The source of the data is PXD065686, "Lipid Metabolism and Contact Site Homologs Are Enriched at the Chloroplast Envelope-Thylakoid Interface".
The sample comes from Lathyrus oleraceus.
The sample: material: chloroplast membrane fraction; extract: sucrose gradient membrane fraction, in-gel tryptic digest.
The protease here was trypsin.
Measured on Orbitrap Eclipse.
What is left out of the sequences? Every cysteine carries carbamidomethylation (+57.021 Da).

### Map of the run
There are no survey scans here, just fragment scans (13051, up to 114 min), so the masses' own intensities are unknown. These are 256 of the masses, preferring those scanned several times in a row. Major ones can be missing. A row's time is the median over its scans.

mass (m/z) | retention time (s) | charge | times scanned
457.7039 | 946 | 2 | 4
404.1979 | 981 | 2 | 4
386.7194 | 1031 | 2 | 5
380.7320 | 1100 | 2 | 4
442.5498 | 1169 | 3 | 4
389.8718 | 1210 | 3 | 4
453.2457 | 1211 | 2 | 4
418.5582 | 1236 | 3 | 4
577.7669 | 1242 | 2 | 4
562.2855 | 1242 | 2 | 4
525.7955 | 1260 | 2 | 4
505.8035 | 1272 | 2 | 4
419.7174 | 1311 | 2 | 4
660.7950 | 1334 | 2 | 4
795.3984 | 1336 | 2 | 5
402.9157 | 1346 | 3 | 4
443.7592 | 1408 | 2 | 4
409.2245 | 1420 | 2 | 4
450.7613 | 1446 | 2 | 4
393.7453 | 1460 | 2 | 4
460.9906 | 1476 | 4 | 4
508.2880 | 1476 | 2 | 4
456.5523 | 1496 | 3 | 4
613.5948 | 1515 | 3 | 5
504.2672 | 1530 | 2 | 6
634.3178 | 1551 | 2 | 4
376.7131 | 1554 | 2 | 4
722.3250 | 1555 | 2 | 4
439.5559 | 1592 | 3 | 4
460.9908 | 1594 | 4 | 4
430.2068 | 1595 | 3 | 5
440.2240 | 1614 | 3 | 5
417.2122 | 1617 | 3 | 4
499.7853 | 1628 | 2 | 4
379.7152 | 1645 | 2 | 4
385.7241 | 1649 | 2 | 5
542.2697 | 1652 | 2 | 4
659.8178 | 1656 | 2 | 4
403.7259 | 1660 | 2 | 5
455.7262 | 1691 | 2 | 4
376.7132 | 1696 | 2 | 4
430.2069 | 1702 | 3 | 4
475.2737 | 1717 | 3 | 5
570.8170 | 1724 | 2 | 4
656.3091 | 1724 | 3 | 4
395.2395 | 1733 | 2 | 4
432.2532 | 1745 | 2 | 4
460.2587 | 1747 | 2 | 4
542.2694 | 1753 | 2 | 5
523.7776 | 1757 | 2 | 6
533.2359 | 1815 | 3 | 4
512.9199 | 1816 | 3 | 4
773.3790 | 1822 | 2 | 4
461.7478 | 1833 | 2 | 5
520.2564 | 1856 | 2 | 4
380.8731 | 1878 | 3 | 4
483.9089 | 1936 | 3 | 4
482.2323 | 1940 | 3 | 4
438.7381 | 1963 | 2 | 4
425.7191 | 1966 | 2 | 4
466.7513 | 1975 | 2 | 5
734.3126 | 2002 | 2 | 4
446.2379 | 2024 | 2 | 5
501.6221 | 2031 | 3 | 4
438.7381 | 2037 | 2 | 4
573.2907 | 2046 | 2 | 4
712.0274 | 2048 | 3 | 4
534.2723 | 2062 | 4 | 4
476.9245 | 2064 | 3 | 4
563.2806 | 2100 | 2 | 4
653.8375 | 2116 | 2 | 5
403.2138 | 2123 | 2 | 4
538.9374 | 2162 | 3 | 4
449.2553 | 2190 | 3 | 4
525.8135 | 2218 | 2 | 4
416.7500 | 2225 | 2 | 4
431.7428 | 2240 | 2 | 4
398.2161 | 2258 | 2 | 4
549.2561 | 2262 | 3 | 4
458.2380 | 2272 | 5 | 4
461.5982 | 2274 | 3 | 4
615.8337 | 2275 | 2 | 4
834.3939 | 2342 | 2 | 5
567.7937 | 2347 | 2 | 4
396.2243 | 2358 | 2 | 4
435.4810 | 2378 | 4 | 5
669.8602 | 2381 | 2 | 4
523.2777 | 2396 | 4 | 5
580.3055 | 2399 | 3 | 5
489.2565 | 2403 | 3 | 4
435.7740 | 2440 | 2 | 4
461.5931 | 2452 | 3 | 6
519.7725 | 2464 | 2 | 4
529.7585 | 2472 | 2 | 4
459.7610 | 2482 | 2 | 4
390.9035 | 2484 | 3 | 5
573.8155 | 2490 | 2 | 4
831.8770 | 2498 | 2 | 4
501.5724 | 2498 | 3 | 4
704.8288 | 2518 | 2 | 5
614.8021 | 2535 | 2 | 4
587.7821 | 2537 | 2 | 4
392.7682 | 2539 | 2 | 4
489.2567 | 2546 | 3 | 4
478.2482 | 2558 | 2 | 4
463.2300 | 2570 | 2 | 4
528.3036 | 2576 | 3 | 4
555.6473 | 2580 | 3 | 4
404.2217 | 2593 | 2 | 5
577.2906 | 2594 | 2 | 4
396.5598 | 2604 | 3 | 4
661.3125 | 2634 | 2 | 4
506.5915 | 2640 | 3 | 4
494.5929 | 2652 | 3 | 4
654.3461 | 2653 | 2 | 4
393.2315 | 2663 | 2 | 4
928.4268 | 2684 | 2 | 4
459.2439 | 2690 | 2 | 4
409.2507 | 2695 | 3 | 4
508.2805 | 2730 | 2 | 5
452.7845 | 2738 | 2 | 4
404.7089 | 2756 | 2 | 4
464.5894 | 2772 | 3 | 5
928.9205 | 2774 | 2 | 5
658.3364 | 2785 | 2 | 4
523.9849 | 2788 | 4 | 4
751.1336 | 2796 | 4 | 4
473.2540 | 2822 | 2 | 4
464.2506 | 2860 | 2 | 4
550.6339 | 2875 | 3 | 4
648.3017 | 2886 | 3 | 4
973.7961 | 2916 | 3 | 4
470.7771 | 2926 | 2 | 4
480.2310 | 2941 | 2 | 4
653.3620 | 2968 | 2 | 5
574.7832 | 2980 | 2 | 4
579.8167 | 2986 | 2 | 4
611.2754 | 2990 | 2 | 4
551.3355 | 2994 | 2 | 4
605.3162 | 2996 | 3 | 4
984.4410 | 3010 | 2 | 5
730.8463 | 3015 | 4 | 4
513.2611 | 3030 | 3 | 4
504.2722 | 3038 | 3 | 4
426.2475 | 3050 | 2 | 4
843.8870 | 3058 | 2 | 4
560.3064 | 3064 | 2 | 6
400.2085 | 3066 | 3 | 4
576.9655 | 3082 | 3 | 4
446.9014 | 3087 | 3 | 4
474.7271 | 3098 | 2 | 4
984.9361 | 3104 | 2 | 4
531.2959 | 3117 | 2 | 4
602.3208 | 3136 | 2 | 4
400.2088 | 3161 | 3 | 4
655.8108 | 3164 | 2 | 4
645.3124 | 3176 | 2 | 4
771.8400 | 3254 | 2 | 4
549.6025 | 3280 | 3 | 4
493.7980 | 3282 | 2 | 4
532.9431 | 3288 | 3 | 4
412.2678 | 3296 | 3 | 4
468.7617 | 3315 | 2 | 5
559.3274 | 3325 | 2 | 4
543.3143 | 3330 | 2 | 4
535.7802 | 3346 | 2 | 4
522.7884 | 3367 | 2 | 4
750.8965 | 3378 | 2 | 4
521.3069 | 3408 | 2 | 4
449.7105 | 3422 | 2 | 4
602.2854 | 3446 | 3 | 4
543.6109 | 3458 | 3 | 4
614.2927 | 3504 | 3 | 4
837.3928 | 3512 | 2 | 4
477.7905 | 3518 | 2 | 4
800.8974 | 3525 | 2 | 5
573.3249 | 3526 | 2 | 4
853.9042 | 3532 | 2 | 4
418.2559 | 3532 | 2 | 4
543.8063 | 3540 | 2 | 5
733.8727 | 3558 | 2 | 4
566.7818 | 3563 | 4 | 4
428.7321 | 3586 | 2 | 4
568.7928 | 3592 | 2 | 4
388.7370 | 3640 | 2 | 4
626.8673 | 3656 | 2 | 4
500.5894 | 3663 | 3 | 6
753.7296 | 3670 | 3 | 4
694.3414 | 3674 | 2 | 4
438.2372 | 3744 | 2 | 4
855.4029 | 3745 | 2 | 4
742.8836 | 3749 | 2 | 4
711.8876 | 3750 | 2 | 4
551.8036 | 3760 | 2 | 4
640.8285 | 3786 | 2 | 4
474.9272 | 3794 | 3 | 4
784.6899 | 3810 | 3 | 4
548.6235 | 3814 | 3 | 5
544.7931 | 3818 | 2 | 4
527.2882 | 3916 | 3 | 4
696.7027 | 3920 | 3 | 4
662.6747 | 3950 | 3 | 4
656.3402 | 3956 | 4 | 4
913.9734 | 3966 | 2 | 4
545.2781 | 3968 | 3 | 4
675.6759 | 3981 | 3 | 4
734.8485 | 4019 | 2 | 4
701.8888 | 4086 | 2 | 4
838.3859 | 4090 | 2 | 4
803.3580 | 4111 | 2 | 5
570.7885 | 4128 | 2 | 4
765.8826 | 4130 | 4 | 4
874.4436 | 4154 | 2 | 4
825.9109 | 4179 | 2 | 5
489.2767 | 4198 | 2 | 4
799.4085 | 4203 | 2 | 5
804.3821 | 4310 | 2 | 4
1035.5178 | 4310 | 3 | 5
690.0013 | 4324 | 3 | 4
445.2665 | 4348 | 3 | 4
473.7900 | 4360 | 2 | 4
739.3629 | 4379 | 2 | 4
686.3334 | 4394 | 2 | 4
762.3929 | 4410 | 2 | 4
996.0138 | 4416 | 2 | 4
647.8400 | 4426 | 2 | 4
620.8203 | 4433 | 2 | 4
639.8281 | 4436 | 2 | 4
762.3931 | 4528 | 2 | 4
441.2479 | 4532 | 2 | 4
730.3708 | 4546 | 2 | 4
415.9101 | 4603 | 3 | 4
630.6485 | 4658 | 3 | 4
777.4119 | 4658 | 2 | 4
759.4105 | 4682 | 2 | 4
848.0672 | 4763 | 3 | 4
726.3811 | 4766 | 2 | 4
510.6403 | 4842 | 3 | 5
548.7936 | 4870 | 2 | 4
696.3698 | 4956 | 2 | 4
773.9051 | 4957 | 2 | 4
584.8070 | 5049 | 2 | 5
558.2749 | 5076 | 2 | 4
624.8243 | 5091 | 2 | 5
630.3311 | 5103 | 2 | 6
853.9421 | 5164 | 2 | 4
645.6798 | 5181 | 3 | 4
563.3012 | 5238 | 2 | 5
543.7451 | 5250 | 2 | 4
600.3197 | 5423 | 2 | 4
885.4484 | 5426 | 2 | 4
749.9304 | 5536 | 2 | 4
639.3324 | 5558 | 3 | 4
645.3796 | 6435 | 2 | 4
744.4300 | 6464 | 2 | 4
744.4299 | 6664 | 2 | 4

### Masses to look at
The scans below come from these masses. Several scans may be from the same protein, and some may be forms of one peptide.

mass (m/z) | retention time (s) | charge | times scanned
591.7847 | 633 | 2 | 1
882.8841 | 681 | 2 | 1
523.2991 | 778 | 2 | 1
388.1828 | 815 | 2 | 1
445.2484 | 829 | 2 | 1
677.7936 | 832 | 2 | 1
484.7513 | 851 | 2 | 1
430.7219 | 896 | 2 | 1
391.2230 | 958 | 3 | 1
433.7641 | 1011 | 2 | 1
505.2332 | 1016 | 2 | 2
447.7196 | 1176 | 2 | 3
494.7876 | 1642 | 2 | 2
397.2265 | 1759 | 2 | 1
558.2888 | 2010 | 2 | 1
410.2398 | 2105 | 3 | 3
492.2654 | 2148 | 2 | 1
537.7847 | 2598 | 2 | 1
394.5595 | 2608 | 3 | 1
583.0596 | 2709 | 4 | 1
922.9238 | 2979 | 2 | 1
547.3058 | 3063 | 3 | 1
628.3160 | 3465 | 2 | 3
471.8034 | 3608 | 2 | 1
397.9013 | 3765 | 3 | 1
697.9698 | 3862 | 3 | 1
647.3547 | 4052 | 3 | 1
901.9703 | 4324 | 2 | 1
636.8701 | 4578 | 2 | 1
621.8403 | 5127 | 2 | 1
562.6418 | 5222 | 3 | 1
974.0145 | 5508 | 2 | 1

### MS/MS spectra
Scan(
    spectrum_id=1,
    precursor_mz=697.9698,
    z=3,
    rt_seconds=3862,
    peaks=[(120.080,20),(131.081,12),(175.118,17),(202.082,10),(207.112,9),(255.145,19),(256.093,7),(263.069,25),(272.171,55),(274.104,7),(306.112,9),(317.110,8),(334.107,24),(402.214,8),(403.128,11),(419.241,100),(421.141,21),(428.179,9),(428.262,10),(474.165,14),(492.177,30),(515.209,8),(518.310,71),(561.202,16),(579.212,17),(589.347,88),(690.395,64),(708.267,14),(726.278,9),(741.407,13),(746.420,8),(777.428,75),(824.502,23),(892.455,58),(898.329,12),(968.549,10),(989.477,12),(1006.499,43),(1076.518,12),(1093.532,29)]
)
Candidate sequences: {"SAM(ox)DASFGDTSNDSTAVFPR": 0.99}
Peak annotations:
419.241 → y3
589.347 → y5
777.428 → y7
518.310 → y4
690.395 → y6
892.455 → y8
272.171 → y2
1006.499 → y9
492.177 → b5
1093.532 → y10
263.069 → int. M(ox)D
334.107 → int. AM(ox)D
421.141 → b4
120.080 → immonium F
255.145 → y2-17
175.118 → y1
579.212 → b6
561.202 → b6-18
474.165 → b5-18
708.267 → b7-18
989.477 → y9-17
131.081 → a2
898.329 → b9
403.128 → b4-18
202.082 → int. SN
428.179 → b5-64
306.112 → b3
726.278 → b7
317.110 → int. SND
402.214 → y3-17
515.209 → b6-64
256.093 → int. DAS-18
274.104 → int. DAS

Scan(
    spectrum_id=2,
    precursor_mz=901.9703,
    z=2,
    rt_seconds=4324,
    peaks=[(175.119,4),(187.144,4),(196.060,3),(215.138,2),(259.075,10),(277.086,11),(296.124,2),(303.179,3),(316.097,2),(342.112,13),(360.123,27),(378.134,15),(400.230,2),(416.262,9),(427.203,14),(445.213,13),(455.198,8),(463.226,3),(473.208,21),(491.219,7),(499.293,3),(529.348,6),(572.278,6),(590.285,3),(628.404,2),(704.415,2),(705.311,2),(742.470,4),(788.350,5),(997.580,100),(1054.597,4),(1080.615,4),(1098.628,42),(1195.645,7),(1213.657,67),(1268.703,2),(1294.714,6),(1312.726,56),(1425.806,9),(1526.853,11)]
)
Candidate sequences: {"EM(ox)TIVDTPGTNVILQR": 0.99}
Peak annotations:
997.580 → y9
1213.657 → y11
1312.726 → y12
1098.628 → y10
360.123 → b3-18
473.208 → b4-18
378.134 → b3
277.086 → b2
1526.853 → y14
259.075 → b2-18
416.262 → y3
1425.806 → y13
1195.645 → y11-18
491.219 → b4
529.348 → y4
572.278 → b5-18
1294.714 → y12-18
788.350 → b7-18
1080.615 → y10-18
175.119 → y1
187.144 → int. TI-28
499.293 → y9^2+
303.179 → y2
463.226 → a4
590.285 → b5
705.311 → b6
215.138 → int. TI

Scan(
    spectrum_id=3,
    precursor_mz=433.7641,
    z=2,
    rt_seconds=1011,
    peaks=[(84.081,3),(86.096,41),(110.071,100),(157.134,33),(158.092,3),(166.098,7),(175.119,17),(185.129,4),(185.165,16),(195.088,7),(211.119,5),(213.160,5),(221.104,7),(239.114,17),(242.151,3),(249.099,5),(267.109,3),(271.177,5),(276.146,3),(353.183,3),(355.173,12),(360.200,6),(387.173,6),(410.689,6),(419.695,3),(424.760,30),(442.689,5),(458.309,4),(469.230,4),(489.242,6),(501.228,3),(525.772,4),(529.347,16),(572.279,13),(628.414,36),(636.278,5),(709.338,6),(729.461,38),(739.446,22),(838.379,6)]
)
Candidate sequences: {"HTVAAVLR": 0.99}
Peak annotations:
110.071 → immonium H
86.096 → immonium L/I
729.461 → y7
628.414 → y6
424.760 → precursor-18^2+
239.114 → b2
175.119 → y1
529.347 → y5
185.165 → int. VL-28
221.104 → b2-18
271.177 → y2-17
211.119 → a2
213.160 → int. VL
458.309 → y4
242.151 → int. VAA
158.092 → y1-17

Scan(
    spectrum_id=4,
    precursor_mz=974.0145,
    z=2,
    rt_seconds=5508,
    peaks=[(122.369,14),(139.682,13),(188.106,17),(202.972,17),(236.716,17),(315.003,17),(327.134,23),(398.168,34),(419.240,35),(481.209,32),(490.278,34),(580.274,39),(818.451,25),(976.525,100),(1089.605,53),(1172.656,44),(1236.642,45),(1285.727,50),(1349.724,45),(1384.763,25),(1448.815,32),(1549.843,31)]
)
Candidate sequences: no reliable match
Several fragments fit a peptide of similar m/z: DPNATVIM(ox)LGTGTGIAPFR [z=2] - b4 398.168, y3 419.240, y4 490.278, y8 818.451, y10 976.525, y11 1089.605, y12 1236.642, y13 1349.724, y15 1549.843

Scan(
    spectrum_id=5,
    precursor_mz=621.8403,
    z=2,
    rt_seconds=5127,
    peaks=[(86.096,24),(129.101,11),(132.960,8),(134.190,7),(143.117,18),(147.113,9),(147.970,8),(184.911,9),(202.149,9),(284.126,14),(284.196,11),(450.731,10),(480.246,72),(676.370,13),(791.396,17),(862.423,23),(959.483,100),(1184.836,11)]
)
Candidate sequences: {"GLIPADLETWK": 0.99}
Peak annotations:
959.483 → y8
480.246 → y8^2+
86.096 → immonium L/I
862.423 → y7
143.117 → a2
791.396 → y6
284.126 → int. PAD
676.370 → y5
284.196 → b3
129.101 → y1-18
147.113 → y1

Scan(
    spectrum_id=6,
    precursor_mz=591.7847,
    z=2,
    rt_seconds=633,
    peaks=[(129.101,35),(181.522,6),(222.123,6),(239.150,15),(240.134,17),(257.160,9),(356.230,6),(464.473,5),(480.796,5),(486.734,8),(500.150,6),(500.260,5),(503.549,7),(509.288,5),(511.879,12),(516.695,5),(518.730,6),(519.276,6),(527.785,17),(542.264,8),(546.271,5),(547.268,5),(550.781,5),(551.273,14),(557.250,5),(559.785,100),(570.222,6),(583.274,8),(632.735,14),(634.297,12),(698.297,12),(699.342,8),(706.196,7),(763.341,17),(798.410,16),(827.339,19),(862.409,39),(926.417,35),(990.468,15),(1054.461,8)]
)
Candidate sequences: {"KQVESAM(ox)AM(ox)R": 0.90}
Peak annotations:
559.785 → precursor-64^2+
862.409 → y8-64
926.417 → y8
827.339 → y7
240.134 → b2-17
763.341 → y7-64
990.468 → y9-64
239.150 → b2-18
634.297 → y6-64
698.297 → y6
257.160 → b2
1054.461 → y9
583.274 → precursor-17^2+
356.230 → b3
518.730 → y9-18^2+
547.268 → y5-64

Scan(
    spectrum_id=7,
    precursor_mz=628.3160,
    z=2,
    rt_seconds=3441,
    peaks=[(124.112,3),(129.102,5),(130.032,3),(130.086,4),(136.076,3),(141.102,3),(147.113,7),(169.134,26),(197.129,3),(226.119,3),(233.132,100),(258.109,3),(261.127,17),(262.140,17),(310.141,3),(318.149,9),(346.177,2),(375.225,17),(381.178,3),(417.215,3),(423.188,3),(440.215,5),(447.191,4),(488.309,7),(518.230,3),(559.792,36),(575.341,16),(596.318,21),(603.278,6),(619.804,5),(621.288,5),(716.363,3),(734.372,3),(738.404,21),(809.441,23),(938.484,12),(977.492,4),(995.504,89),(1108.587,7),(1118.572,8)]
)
Candidate sequences: {"M(ox)IGEAYSIIDK": 0.99}
Peak annotations:
233.132 → a2
995.504 → y9
809.441 → y7
596.318 → precursor-64^2+
738.404 → y6
261.127 → b2
262.140 → y2
375.225 → y3
575.341 → y5
938.484 → y8
318.149 → b3
1108.587 → y10
488.309 → y4
147.113 → y1
619.804 → precursor-17^2+
129.102 → y1-18
977.492 → y9-18
447.191 → b4
130.086 → y1-17
258.109 → int. GEA
136.076 → immonium Y
197.129 → b2-64
518.230 → b5

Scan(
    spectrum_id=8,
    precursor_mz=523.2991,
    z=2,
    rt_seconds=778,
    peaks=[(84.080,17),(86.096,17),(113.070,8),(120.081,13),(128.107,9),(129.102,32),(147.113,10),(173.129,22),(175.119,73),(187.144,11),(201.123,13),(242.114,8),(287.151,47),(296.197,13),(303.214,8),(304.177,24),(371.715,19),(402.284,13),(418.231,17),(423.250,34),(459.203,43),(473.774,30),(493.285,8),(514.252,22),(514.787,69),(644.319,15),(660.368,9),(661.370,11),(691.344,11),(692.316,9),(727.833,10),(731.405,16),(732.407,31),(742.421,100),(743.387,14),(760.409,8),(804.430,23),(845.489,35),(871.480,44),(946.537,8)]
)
Candidate sequences: {"FRPNEVKR": 0.98}
Peak annotations:
742.421 → y6
175.119 → y1
514.787 → precursor-17^2+
287.151 → b2-17
871.480 → b7
304.177 → b2
371.715 → y6^2+
84.080 → immonium K-17
644.319 → b5
743.387 → b6
120.081 → immonium F
402.284 → y3
303.214 → y2

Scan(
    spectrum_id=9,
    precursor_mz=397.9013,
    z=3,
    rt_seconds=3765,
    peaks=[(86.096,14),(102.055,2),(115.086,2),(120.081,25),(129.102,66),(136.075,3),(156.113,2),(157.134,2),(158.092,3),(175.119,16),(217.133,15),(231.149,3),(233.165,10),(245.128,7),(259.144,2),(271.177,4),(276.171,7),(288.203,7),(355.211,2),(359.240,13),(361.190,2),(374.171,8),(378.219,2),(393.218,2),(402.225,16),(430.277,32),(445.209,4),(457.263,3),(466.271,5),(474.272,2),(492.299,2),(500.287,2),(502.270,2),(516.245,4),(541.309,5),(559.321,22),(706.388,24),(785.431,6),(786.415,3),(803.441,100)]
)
Candidate sequences: {"LFKPFEAAIR": 0.99}
Peak annotations:
803.441 → y7
430.277 → y4
120.081 → immonium F
706.388 → y6
559.321 → y5
402.225 → y7^2+
175.119 → y1
217.133 → int. PF-28
86.096 → immonium L/I
359.240 → y3
233.165 → a2
374.171 → int. PFE
288.203 → y2
245.128 → int. PF
276.171 → int. FK
785.431 → y7-18
466.271 → y8^2+
541.309 → y5-18
445.209 → int. PFEA
271.177 → y2-17
516.245 → int. PFEAA
457.263 → y8-18^2+
158.092 → y1-17
786.415 → y7-17
393.218 → y7-18^2+
102.055 → immonium E
500.287 → b9-18^2+
502.270 → int. KPFE

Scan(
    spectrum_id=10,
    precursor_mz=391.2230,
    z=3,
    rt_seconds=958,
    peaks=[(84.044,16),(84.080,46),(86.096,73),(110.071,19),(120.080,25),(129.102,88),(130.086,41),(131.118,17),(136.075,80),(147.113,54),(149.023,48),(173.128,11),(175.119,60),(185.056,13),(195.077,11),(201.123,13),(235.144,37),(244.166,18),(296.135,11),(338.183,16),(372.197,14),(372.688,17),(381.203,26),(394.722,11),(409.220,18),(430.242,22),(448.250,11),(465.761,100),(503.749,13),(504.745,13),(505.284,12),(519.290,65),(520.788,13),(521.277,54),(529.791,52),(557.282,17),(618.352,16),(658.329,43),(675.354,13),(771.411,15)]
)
Candidate sequences: {"IQAALTENRR": 0.99}
Peak annotations:
465.761 → y8^2+
86.096 → immonium L/I
175.119 → y1
521.277 → y9-17^2+
529.791 → y9^2+
658.329 → y5-17
430.242 → y7^2+
557.282 → y4-17
84.044 → immonium E-18
338.183 → y5^2+
771.411 → y6-17
520.788 → y9-18^2+
675.354 → y5
394.722 → y6^2+

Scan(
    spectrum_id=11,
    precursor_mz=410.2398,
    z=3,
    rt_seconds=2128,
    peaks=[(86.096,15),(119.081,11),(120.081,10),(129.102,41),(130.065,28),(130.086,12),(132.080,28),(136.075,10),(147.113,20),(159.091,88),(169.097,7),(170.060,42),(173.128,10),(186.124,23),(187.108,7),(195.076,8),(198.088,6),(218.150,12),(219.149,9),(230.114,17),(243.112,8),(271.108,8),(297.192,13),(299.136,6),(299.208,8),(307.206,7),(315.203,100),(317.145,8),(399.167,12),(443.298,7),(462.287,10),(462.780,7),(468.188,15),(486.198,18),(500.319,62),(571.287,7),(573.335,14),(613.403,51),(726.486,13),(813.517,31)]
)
Candidate sequences: {"WTQSLLGKPAK": 0.99}
Peak annotations:
315.203 → y3
159.091 → immonium W
500.319 → y5
613.403 → y6
129.102 → y1-18
813.517 → y8
186.124 → int. GK
147.113 → y1
486.198 → b4-17
230.114 → int. TQ
86.096 → immonium L/I
726.486 → y7
297.192 → y3-18
218.150 → y2
130.086 → y1-17
399.167 → b3-17
462.287 → y9-18^2+
299.208 → int. LGK
317.145 → int. TQS
169.097 → int. PA
462.780 → y9-17^2+
307.206 → y6^2+
443.298 → y4
299.136 → int. TQS-18

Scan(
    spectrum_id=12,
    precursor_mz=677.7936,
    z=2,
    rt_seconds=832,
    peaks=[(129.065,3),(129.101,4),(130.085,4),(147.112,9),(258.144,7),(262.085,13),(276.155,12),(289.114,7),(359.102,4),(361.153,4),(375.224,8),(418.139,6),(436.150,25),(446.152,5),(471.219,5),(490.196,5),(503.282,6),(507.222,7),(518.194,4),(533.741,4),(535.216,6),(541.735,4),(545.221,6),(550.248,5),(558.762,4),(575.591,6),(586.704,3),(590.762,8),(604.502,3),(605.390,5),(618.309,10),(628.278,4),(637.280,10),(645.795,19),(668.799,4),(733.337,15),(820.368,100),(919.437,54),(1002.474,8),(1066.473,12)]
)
Candidate sequences: {"SSNM(ox)VSDDQVEK": 0.99}
Peak annotations:
820.368 → y7
919.437 → y8
436.150 → b4
645.795 → precursor-64^2+
733.337 → y6
262.085 → int. NM(ox)
1066.473 → y9
276.155 → y2
618.309 → y5
147.112 → y1
375.224 → y3
1002.474 → y9-64
590.762 → y10^2+
258.144 → y2-18
289.114 → b3
507.222 → a5
503.282 → y4
535.216 → b5
418.139 → b4-18
471.219 → b5-64
446.152 → int. SDDQ
533.741 → y9^2+
129.101 → y1-18
361.153 → int. NM(ox)V
518.194 → b5-17
558.762 → y10-64^2+
130.085 → y1-17

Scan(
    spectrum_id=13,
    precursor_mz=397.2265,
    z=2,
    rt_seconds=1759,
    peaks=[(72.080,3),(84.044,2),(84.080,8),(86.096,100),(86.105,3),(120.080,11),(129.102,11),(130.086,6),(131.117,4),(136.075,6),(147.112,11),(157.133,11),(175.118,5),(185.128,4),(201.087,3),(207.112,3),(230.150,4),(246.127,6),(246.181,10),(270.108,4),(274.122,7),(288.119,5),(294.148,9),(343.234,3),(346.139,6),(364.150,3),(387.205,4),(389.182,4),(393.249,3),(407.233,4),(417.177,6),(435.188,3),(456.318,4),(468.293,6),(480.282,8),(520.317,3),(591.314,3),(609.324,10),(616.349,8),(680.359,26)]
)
Candidate sequences: {"IAESFVK": 0.99}
Peak annotations:
86.096 → immonium L/I
680.359 → y6
120.080 → immonium F
129.102 → y1-18
157.133 → a2
147.112 → y1
246.181 → y2
609.324 → y5
480.282 → y4
84.080 → immonium K-17
346.139 → int. ESF-18
130.086 → y1-17
288.119 → int. AES
185.128 → b2
270.108 → int. AES-18
393.249 → y3
72.080 → immonium V
364.150 → int. ESF
201.087 → int. AE
591.314 → y5-18
435.188 → int. AESF
84.044 → immonium E-18

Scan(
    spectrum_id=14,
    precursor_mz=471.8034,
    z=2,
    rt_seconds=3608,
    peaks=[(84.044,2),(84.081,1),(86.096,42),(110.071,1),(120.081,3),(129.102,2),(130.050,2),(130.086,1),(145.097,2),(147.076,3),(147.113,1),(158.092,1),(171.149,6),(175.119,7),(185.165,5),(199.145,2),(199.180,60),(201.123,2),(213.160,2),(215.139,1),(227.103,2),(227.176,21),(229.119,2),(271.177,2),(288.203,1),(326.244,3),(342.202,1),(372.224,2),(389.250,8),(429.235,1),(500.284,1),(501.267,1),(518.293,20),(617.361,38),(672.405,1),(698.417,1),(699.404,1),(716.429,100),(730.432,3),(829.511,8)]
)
Candidate sequences: {"LIVVETLR": 0.99}
Peak annotations:
716.429 → y6
199.180 → a2
86.096 → immonium L/I
617.361 → y5
227.176 → b2
518.293 → y4
389.250 → y3
829.511 → y7
175.119 → y1
171.149 → int. VV-28
185.165 → int. IV-28
326.244 → b3
199.145 → int. VV
229.119 → int. VE
213.160 → int. IV
372.224 → y3-17
271.177 → y2-17
201.123 → int. VE-28
84.044 → immonium E-18
698.417 → y6-18
699.404 → y6-17
500.284 → y4-18
288.203 → y2
501.267 → y4-17
429.235 → int. VVET
215.139 → int. TL
158.092 → y1-17

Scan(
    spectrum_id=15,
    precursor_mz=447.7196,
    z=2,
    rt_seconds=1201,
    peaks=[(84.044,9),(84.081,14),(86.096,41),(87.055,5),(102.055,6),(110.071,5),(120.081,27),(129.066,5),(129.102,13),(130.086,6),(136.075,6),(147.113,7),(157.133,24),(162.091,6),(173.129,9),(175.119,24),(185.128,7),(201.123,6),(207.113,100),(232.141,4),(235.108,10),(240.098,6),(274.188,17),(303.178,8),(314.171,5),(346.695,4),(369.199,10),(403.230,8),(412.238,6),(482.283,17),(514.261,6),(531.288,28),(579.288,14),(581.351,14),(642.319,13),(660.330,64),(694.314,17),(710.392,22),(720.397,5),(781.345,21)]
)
Candidate sequences: {"SFEQEVR": 0.99}
Peak annotations:
207.113 → a2
660.330 → y5
531.288 → y4
120.081 → immonium F
175.119 → y1
274.188 → y2
642.319 → y5-18
235.108 → b2
84.044 → immonium E-18
403.230 → y3
102.055 → immonium E
514.261 → y4-17

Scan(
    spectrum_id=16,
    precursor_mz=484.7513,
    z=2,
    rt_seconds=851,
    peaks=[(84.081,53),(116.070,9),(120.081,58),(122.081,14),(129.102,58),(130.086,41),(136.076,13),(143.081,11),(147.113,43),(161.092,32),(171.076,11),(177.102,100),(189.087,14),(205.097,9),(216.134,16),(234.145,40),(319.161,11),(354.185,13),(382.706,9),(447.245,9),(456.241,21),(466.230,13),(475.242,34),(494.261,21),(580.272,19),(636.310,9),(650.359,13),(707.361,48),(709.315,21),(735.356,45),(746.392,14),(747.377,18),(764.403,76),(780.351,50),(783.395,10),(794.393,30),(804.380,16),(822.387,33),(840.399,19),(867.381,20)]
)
Candidate sequences: {"GFNRPYSK": 0.99}
Peak annotations:
177.102 → a2
764.403 → y6
129.102 → y1-18
120.081 → immonium F
84.081 → immonium K-17
707.361 → a6
735.356 → b6
147.113 → y1
130.086 → y1-17
234.145 → y2
475.242 → b4
822.387 → b7
794.393 → a7
494.261 → y4
456.241 → y7^2+
747.377 → y6-17
216.134 → y2-18
804.380 → b7-18
746.392 → y6-18
650.359 → y5
136.076 → immonium Y
205.097 → b2
382.706 → y6^2+
447.245 → a4

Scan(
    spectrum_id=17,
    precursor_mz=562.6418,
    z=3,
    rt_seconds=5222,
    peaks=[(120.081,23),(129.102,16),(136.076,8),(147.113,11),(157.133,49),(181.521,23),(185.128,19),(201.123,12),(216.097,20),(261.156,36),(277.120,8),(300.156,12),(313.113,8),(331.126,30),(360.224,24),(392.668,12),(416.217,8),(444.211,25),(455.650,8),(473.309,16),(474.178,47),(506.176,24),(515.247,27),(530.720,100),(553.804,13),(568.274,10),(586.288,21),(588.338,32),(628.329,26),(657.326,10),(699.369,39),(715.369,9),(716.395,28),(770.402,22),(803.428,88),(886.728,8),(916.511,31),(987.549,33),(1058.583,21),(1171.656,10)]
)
Candidate sequences: {"ALDSQIAALSQDIVNK": 0.99}
Peak annotations:
803.428 → y7
157.133 → a2
699.369 → b7
261.156 → y2
987.549 → y9
588.338 → y5
916.511 → y8
331.126 → int. DSQ
716.395 → y6
515.247 → b5
628.329 → b6
444.211 → int. LDSQ
360.224 → y3
770.402 → b8
1058.583 → y10
216.097 → int. SQ
185.128 → b2
129.102 → y1-18
473.309 → y4
300.156 → b3
201.123 → int. LS
147.113 → y1
313.113 → int. DSQ-18

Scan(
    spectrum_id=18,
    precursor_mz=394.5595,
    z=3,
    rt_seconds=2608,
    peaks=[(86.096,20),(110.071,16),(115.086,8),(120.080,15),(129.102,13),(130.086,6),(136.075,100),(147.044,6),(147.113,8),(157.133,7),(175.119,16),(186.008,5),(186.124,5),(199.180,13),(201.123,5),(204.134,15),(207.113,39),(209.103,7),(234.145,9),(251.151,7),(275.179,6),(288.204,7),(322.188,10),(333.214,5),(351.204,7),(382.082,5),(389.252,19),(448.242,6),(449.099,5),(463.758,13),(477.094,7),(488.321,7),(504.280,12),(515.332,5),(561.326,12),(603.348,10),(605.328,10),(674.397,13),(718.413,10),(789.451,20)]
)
Candidate sequences: {"AAIHALTDTLR": 0.99}
Peak annotations:
789.451 → y7
86.096 → immonium L/I
389.252 → y3
175.119 → y1
110.071 → immonium H
463.758 → y8^2+
504.280 → y4
605.328 → y5
322.188 → int. AIH
718.413 → y6
115.086 → a2
288.204 → y2
186.124 → y3-18^2+

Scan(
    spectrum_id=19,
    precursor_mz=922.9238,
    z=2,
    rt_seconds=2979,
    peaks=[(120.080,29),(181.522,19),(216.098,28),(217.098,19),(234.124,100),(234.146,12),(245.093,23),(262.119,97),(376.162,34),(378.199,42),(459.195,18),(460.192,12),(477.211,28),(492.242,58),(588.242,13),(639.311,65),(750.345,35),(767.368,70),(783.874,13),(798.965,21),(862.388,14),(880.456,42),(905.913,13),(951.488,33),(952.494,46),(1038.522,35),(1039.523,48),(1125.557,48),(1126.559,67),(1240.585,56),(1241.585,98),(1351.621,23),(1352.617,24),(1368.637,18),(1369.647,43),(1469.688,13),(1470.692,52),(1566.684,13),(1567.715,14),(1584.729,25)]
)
Candidate sequences: {"NFNTQDSSAIQFNGSSK": 0.99}
Peak annotations:
234.124 → a2
262.119 → b2
767.368 → y7
1126.559 → y11 13C
639.311 → y6
492.242 → y5
1240.585 → y12
1125.557 → y11
880.456 → y8
378.199 → y4
1038.522 → y10
750.345 → y7-17
376.162 → b3
951.488 → y9
120.080 → immonium F
477.211 → b4
216.098 → int. NT
1352.617 → y13-17 13C
245.093 → b2-17
1351.621 → y13-17
459.195 → b4-18
1368.637 → y13
588.242 → b5-17
1469.688 → y14
234.146 → y2

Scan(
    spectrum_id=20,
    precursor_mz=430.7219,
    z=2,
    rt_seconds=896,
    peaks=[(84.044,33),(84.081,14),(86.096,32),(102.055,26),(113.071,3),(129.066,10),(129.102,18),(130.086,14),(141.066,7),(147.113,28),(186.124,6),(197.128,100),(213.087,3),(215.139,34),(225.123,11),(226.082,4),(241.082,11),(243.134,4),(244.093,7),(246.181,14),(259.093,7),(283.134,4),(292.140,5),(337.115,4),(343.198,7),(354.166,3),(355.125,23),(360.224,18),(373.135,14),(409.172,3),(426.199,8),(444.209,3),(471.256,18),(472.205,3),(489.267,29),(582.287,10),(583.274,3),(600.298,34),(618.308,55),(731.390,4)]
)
Candidate sequences: {"ELEENVK": 0.99}
Peak annotations:
618.308 → y5
600.298 → y5-18
215.139 → a2
84.044 → immonium E-18
86.096 → immonium L/I
489.267 → y4
147.113 → y1
102.055 → a1
355.125 → int. EEN-18
360.224 → y3
129.102 → y1-18
471.256 → y4-18
84.081 → immonium K-17
246.181 → y2
130.086 → y1-17
373.135 → int. EEN
225.123 → b2-18
241.082 → int. EE-18
259.093 → int. EE
343.198 → y3-17
244.093 → int. EN
226.082 → int. EN-18
243.134 → b2
731.390 → y6
354.166 → b3-18
472.205 → int. EENV

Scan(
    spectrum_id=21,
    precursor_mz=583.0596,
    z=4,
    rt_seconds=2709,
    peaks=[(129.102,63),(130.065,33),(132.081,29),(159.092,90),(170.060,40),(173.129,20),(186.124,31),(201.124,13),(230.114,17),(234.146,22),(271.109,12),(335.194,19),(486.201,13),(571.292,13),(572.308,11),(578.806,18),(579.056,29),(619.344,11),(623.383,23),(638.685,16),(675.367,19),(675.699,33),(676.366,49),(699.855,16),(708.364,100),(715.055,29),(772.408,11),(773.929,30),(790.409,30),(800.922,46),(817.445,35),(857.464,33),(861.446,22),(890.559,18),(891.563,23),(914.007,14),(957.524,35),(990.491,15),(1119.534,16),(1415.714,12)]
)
Candidate sequences: {"WTQSLLGKPAKEEANGGNLTSK": 0.99}
Peak annotations:
708.364 → y14^2+
159.092 → immonium W
129.102 → y1-18
676.366 → y7
800.922 → y16^2+
957.524 → y19^2+
857.464 → y17^2+
186.124 → int. GK
790.409 → y8
579.056 → precursor-17^4+ 13C
715.055 → y21^3+
234.146 → y2
861.446 → y9
173.129 → int. SL-28
335.194 → y3
578.806 → precursor-17^4+
230.114 → int. TQ
699.855 → y14-17^2+
638.685 → y19^3+
1119.534 → y11
990.491 → y10
914.007 → y18^2+
486.201 → b4-17
201.124 → int. SL
1415.714 → y14
772.408 → y15^2+
619.344 → y6

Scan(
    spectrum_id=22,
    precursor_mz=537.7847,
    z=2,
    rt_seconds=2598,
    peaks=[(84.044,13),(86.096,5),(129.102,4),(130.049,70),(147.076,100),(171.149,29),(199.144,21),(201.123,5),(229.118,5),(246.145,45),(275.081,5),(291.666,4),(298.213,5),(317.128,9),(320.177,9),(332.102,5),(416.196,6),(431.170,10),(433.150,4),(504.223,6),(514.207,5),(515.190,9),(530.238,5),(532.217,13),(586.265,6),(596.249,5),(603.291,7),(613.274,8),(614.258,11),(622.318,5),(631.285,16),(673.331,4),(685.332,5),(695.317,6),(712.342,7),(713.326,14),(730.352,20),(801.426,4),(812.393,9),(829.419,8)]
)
Candidate sequences: {"VVVTNCGVVQ": 0.99}
Peak annotations:
147.076 → y1
130.049 → y1-17
246.145 → y2
171.149 → a2
199.144 → b2
730.352 → b7
713.326 → b7-17
84.044 → immonium Q-17
431.170 → int. NCGV
317.128 → int. CGV
812.393 → b8-17
829.419 → b8
712.342 → b7-18
416.196 → int. CGVV
275.081 → int. NC
229.118 → y2-17
201.123 → int. VT
332.102 → int. NCG
298.213 → b3
433.150 → int. TNCG
801.426 → a8
673.331 → b6

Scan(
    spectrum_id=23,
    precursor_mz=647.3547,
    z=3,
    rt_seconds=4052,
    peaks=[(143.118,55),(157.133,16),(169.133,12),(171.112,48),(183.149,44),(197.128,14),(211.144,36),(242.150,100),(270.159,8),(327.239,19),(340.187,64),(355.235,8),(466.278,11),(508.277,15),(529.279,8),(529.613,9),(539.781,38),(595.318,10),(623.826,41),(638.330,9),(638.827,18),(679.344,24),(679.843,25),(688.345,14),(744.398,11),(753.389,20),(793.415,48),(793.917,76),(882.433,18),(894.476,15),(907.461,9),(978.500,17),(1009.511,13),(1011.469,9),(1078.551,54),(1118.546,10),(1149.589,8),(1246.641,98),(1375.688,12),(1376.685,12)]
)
Candidate sequences: {"AVAIPLEPAPVESAEYRK": 0.99}
Peak annotations:
242.150 → b3
1246.641 → y11
793.917 → y14^2+ 13C
340.187 → int. PLE
143.118 → a2
1078.551 → y9
171.112 → b2
793.415 → y14^2+
183.149 → int. IP-28
623.826 → y11^2+
539.781 → y9^2+
211.144 → int. IP
679.843 → y12-18^2+ 13C
679.344 → y12-18^2+
753.389 → y6
327.239 → a4
882.433 → y7
508.277 → int. PLEPA
197.128 → int. PV
688.345 → y12^2+
1376.685 → y12 13C
1375.688 → y12
169.133 → int. PV-28
466.278 → y3
595.318 → y4
355.235 → b4
1149.589 → y10

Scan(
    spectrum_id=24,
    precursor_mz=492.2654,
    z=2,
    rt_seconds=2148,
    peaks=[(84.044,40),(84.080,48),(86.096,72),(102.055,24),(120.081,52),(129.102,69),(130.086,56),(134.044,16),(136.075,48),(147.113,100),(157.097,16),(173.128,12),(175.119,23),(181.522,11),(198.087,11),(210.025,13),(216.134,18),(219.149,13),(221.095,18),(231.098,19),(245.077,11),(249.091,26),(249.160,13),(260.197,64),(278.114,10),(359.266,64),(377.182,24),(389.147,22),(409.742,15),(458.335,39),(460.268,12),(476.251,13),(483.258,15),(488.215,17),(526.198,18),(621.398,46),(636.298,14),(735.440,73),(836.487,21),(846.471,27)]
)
Candidate sequences: {"M(ox)TNYVVLK": 0.99}
Peak annotations:
147.113 → y1
735.440 → y6
86.096 → immonium L/I
129.102 → y1-18
260.197 → y2
359.266 → y3
130.086 → y1-17
84.080 → immonium K-17
136.075 → immonium Y
621.398 → y5
458.335 → y4
249.091 → b2
377.182 → int. NYV
836.487 → y7
221.095 → a2
526.198 → b4
409.742 → y7-18^2+
483.258 → precursor-18^2+
476.251 → int. NYVV
460.268 → precursor-64^2+
278.114 → int. NY

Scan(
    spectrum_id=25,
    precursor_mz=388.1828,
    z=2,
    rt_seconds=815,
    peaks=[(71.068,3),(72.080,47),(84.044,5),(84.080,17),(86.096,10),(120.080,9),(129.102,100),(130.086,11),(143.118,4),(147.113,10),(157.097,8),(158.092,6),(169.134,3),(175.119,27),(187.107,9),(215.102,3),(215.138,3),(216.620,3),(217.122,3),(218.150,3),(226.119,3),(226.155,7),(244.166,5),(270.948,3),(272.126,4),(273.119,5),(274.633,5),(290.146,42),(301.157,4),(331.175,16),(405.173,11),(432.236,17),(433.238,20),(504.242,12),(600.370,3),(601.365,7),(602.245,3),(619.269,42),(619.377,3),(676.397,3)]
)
Candidate sequences: {"GVDVDDR": 0.99}
Peak annotations:
129.102 → a2
72.080 → immonium V
619.269 → y5
290.146 → y2
175.119 → y1
504.242 → y4
405.173 → y3
187.107 → int. VD-28
157.097 → b2
158.092 → y1-17
273.119 → y2-17
272.126 → b3
215.102 → int. VD
602.245 → y5-17

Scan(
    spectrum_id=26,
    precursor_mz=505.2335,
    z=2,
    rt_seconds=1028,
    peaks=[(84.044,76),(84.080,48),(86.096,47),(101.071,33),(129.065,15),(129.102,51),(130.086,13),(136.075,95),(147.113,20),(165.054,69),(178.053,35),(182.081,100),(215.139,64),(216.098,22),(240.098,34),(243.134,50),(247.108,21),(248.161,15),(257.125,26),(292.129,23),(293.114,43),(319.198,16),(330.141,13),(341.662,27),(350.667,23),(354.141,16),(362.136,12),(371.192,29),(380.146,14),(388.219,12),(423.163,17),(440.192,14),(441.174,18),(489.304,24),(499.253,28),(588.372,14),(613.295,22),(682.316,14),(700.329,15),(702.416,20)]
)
Candidate sequences: {"LEQQNSQY": 0.99}
Peak annotations:
182.081 → y1
136.075 → immonium Y
84.044 → immonium E-18
215.139 → a2
243.134 → b2
86.096 → immonium L/I
293.114 → y2-17
101.071 → immonium Q
371.192 → b3
499.253 → b4
257.125 → int. QQ
292.129 → y2-18
613.295 → b5
216.098 → int. SQ
700.329 → b6
682.316 → b6-18
380.146 → y3-17
330.141 → int. QNS
Likely interfering peptide: KEKDPNVNVAVATK [z=3] - y1 147.113, y2 248.161, y3 319.198, y5 489.304, y6 588.372, y7 702.416

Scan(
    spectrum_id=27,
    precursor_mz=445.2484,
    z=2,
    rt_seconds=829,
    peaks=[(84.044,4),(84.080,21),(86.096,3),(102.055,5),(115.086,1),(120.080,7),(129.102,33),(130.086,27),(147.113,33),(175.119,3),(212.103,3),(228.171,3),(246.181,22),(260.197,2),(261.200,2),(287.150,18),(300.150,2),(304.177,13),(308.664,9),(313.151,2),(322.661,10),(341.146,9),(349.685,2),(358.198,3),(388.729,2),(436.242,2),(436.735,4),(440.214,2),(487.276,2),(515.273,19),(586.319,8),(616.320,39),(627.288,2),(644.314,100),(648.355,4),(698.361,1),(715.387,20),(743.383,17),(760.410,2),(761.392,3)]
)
Compared with scan 8, the neutral mass is about 156.10 Da lighter. Shared peaks include scan 8's b2, b5 and b6. Moved by the same mass: that scan's y2 to 147.113 (y1 here), y3 to 246.181 (y2 here), y6 to 586.319 (y5 here).
Candidate sequences: {"FRPNEVK": 0.99}
Peak annotations:
644.314 → b5
616.320 → a5
147.113 → y1
129.102 → y1-18
130.086 → y1-17
246.181 → y2
84.080 → immonium K-17
715.387 → a6
515.273 → b4
287.150 → b2-17
743.383 → b6
304.177 → b2
322.661 → b5^2+
341.146 → int. PNE
586.319 → y5
120.080 → immonium F
102.055 → immonium E
84.044 → immonium E-18
436.735 → precursor-17^2+
212.103 → int. PN
228.171 → y2-18
358.198 → y3-17
440.214 → int. PNEV
627.288 → b5-17
436.242 → precursor-18^2+
487.276 → a4

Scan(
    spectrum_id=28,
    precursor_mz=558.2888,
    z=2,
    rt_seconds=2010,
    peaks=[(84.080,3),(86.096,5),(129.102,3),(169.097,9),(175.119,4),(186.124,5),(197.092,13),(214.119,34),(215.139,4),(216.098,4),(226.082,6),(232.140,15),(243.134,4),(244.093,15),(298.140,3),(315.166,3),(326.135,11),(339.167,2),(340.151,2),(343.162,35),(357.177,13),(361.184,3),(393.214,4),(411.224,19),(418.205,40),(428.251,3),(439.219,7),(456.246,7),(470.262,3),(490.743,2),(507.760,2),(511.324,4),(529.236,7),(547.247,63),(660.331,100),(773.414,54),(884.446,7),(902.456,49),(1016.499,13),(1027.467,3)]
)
Candidate sequences: {"VNELLEGEGR": 0.99}
Peak annotations:
660.331 → y6
547.247 → y5
773.414 → y7
902.456 → y8
418.205 → y4
343.162 → b3
214.119 → b2
232.140 → y2
244.093 → int. NE
197.092 → b2-17
357.177 → int. NEL
1016.499 → y9
326.135 → b3-17
439.219 → b4-17
456.246 → b4
529.236 → y5-18
226.082 → int. NE-18
86.096 → immonium L/I
186.124 → a2
216.098 → int. NE-28
243.134 → int. EL
175.119 → y1
215.139 → int. EL-28
470.262 → int. NELL
428.251 → a4
315.166 → a3
361.184 → y3
339.167 → int. NEL-18

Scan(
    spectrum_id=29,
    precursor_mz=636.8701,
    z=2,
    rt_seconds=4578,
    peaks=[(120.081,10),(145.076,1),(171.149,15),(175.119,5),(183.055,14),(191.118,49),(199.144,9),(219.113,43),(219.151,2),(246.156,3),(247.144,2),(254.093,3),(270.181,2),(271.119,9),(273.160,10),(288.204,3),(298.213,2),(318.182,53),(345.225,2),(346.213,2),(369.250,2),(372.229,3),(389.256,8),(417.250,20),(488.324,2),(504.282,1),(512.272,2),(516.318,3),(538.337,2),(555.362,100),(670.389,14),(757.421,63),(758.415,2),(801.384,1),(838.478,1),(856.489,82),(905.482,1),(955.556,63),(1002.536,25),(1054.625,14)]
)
Candidate sequences: {"AFVVVSDPIVAR": 0.99}
Peak annotations:
555.362 → y5
856.489 → y8
757.421 → y7
955.556 → y9
318.182 → b3
191.118 → a2
219.113 → b2
417.250 → b4
171.149 → int. VV-28
1054.625 → y10
670.389 → y6
120.081 → immonium F
199.144 → int. VV
389.256 → a4
175.119 → y1
516.318 → b5
246.156 → y2
247.144 → int. FV
346.213 → int. FVV
219.151 → int. FV-28
298.213 → int. VVV
538.337 → y5-17
345.225 → y3
488.324 → a5
838.478 → y8-18

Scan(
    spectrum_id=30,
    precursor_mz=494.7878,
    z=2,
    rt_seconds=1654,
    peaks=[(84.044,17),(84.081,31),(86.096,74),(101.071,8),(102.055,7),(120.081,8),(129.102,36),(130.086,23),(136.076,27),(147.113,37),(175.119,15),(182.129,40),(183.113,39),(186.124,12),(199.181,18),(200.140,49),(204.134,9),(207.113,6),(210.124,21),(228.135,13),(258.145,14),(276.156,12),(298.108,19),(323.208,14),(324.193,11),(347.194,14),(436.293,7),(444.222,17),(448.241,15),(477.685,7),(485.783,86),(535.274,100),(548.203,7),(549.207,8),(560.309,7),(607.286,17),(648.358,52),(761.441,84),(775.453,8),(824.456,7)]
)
Candidate sequences: {"QVLISTAEK": 0.99}
Peak annotations:
535.274 → y5
485.783 → precursor-18^2+
761.441 → y7
86.096 → immonium L/I
648.358 → y6
200.140 → a2
147.113 → y1
129.102 → y1-18
84.081 → immonium K-17
130.086 → y1-17
210.124 → b2-18
84.044 → immonium E-18
448.241 → y4
347.194 → y3
323.208 → b3-18
258.145 → y2-18
228.135 → b2
276.156 → y2
324.193 → b3-17
101.071 → a1
102.055 → immonium E
436.293 → b4-18
824.456 → b8-18

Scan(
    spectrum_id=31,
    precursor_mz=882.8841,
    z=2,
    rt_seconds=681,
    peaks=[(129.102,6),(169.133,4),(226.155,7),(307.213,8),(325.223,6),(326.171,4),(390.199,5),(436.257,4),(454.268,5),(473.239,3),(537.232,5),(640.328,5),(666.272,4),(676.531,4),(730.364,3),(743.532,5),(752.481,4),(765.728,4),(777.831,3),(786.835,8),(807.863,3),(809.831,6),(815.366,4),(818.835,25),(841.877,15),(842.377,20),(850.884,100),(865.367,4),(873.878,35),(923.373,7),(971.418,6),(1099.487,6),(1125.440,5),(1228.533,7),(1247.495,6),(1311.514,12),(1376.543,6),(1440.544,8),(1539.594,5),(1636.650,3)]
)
Candidate sequences: {"KPVEGESDEQEM(ox)NEK": 0.99}
Peak annotations:
850.884 → precursor-64^2+
873.878 → precursor-18^2+
818.835 → y14^2+
842.377 → b8
1311.514 → y11
1440.544 → y12
786.835 → y14-64^2+
307.213 → b3-18
1228.533 → b11
923.373 → y7
226.155 → b2
1376.543 → y12-64
1247.495 → y11-64
325.223 → b3
129.102 → y1-18
971.418 → b9
1099.487 → b10
809.831 → b14^2+
390.199 → y3
1125.440 → y9
640.328 → b6
454.268 → b4
537.232 → y4
1539.594 → y13
666.272 → y5
326.171 → int. PVE
436.257 → b4-18
1636.650 → y14

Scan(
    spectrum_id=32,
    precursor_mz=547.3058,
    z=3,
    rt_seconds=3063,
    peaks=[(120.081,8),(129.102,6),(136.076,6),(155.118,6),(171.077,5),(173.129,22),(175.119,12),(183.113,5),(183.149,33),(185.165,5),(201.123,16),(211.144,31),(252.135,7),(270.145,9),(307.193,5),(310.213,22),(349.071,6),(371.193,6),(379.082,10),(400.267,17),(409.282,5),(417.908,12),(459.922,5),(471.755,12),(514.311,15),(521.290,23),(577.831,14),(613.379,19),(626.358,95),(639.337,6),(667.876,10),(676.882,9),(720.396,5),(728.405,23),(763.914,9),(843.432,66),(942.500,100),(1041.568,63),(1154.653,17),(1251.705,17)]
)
Candidate sequences: {"LSSTPLVVDDVNPKR": 0.99}
Peak annotations:
942.500 → y8
626.358 → y11^2+
843.432 → y7
1041.568 → y9
183.149 → int. PL-28
211.144 → int. PL
521.290 → y9^2+
728.405 → y6
173.129 → a2
310.213 → int. PLV
613.379 → y5
1154.653 → y10
400.267 → y3
1251.705 → y11
201.123 → b2
514.311 → y4
577.831 → y10^2+
471.755 → y8^2+
175.119 → y1
667.876 → y12-18^2+
676.882 → y12^2+
763.914 → y14^2+
270.145 → b3-18
639.337 → int. PLVVDD
371.193 → b4-18
409.282 → int. PLVV
183.113 → b2-18
307.193 → y5^2+
720.396 → y13^2+

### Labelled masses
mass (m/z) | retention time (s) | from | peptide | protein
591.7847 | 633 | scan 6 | KQVESAM(ox)AM(ox)R | ALBINO3-like protein 1 (A0A9D4WQV0)
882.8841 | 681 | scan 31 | KPVEGESDEQEM(ox)NEK | Chloroplast lumen common family protein (A0A9D4WP59)
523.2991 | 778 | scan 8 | FRPNEVKR | Omega-6 fatty acid desaturase (A0A9D4X867)
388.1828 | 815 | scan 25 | GVDVDDR | CYP97B1
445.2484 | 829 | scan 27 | FRPNEVK | Omega-6 fatty acid desaturase (A0A9D4X867)
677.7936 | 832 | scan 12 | SSNM(ox)VSDDQVEK | 50S ribosomal protein L31 (A0A9D4W1K7)
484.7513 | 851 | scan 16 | GFNRPYSK | PPIase cyclophilin-type domain-containing protein (A0A9D4XD10)
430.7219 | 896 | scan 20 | ELEENVK | Uncharacterized protein (A0A9D4ZU21)
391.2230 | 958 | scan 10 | IQAALTENRR | ER membrane protein complex subunit 7 beta-sandwich domain-containing protein (A0A9D5AA84)
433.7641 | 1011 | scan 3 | HTVAAVLR | Ketoreductase domain-containing protein (A0A9D5AHQ7)
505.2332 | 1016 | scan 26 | LEQQNSQY | Uncharacterized protein (A0A9D5A9F7)
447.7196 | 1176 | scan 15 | SFEQEVR | G domain-containing protein (A0A9D5A791)
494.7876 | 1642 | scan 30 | QVLISTAEK | Methyltransferase domain-containing protein (A0A9D4VQQ2)
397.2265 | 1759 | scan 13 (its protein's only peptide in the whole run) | IAESFVK | Outer envelope pore protein 16-2, chloroplastic (A0A9D5GZ63) (rests on one peptide)
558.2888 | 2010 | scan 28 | VNELLEGEGR | CYP97B1
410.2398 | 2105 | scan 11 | WTQSLLGKPAK | Uncharacterized protein (A0A9D5AG35)
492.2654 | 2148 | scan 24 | M(ox)TNYVVLK | DUF155 domain-containing protein (A0A9D4W5Z6)
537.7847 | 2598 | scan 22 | VVVTNCGVVQ | PPIase cyclophilin-type domain-containing protein (A0A9D4XD10)
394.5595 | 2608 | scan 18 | AAIHALTDTLR | Ketoreductase domain-containing protein (A0A9D5AHQ7)
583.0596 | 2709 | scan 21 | WTQSLLGKPAKEEANGGNLTSK | Uncharacterized protein (A0A9D5AG35)
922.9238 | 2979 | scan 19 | NFNTQDSSAIQFNGSSK | Protein TRIGALACTOSYLDIACYLGLYCEROL 3 (A0A9D4XVZ3)
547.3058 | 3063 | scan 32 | LSSTPLVVDDVNPKR | Uncharacterized protein (A0A9D4ZU21)
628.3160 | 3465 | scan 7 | M(ox)IGEAYSIIDK | Small ribosomal subunit protein bS20c (A0A9D5AVR1)
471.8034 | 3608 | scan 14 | LIVVETLR | CYP97B1
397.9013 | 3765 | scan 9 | LFKPFEAAIR | Ketoreductase domain-containing protein (A0A9D5AHQ7)
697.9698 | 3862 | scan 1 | SAM(ox)DASFGDTSNDSTAVFPR | Protein CHAPERONE-LIKE PROTEIN OF POR1, chloroplastic (A0A9D4XCA9)
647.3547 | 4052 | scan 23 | AVAIPLEPAPVESAEYRK | Omega-6 fatty acid desaturase (A0A9D4X867)
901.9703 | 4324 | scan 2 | EM(ox)TIVDTPGTNVILQR | G domain-containing protein (A0A9D5A791)
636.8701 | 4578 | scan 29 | AFVVVSDPIVAR | CYP97B1
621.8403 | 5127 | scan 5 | GLIPADLETWK | CYP97B1
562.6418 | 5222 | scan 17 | ALDSQIAALSQDIVNK | ATP synthase subunit b', chloroplastic (A0A9D5B718)
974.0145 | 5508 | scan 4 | unassigned | -

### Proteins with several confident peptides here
- Scans 2 and 15: 2 peptides of G domain-containing protein (KIW84_061688, A0A9D5A791). These scans cover residues 456-471 and 800-806 of its 940 residues.
- Scans 3, 9 and 18: 3 peptides of Ketoreductase domain-containing protein (KIW84_052652, A0A9D5AHQ7). These scans cover residues 162-172, 210-219 and 239-246 of its 283 residues.
- Scans 5, 14, 25, 28 and 29: 5 peptides of Cytochrome P450 97B1, chloroplastic (CYP97B1, Q43078). These scans cover residues 126-137, 163-173, 206-215, 344-350 and 414-421 of its 552 residues.
- Scans 8, 23 and 27: 3 peptides of Omega-6 fatty acid desaturase (KIW84_040250, A0A9D4X867). These scans cover residues 167-184 and 365-372 of its 545 residues.
- Scans 11 and 21: 2 peptides of Uncharacterized protein (KIW84_053031, A0A9D5AG35). These scans cover residues 116-137 of its 246 residues.
- Scans 16 and 22: 2 peptides of PPIase cyclophilin-type domain-containing protein (KIW84_041491, A0A9D4XD10). These scans cover residues 304-321 of its 321 residues.
- Scans 20 and 32: 2 peptides of Uncharacterized protein (KIW84_070139, A0A9D4ZU21). These scans cover residues 63-84 of its 253 residues.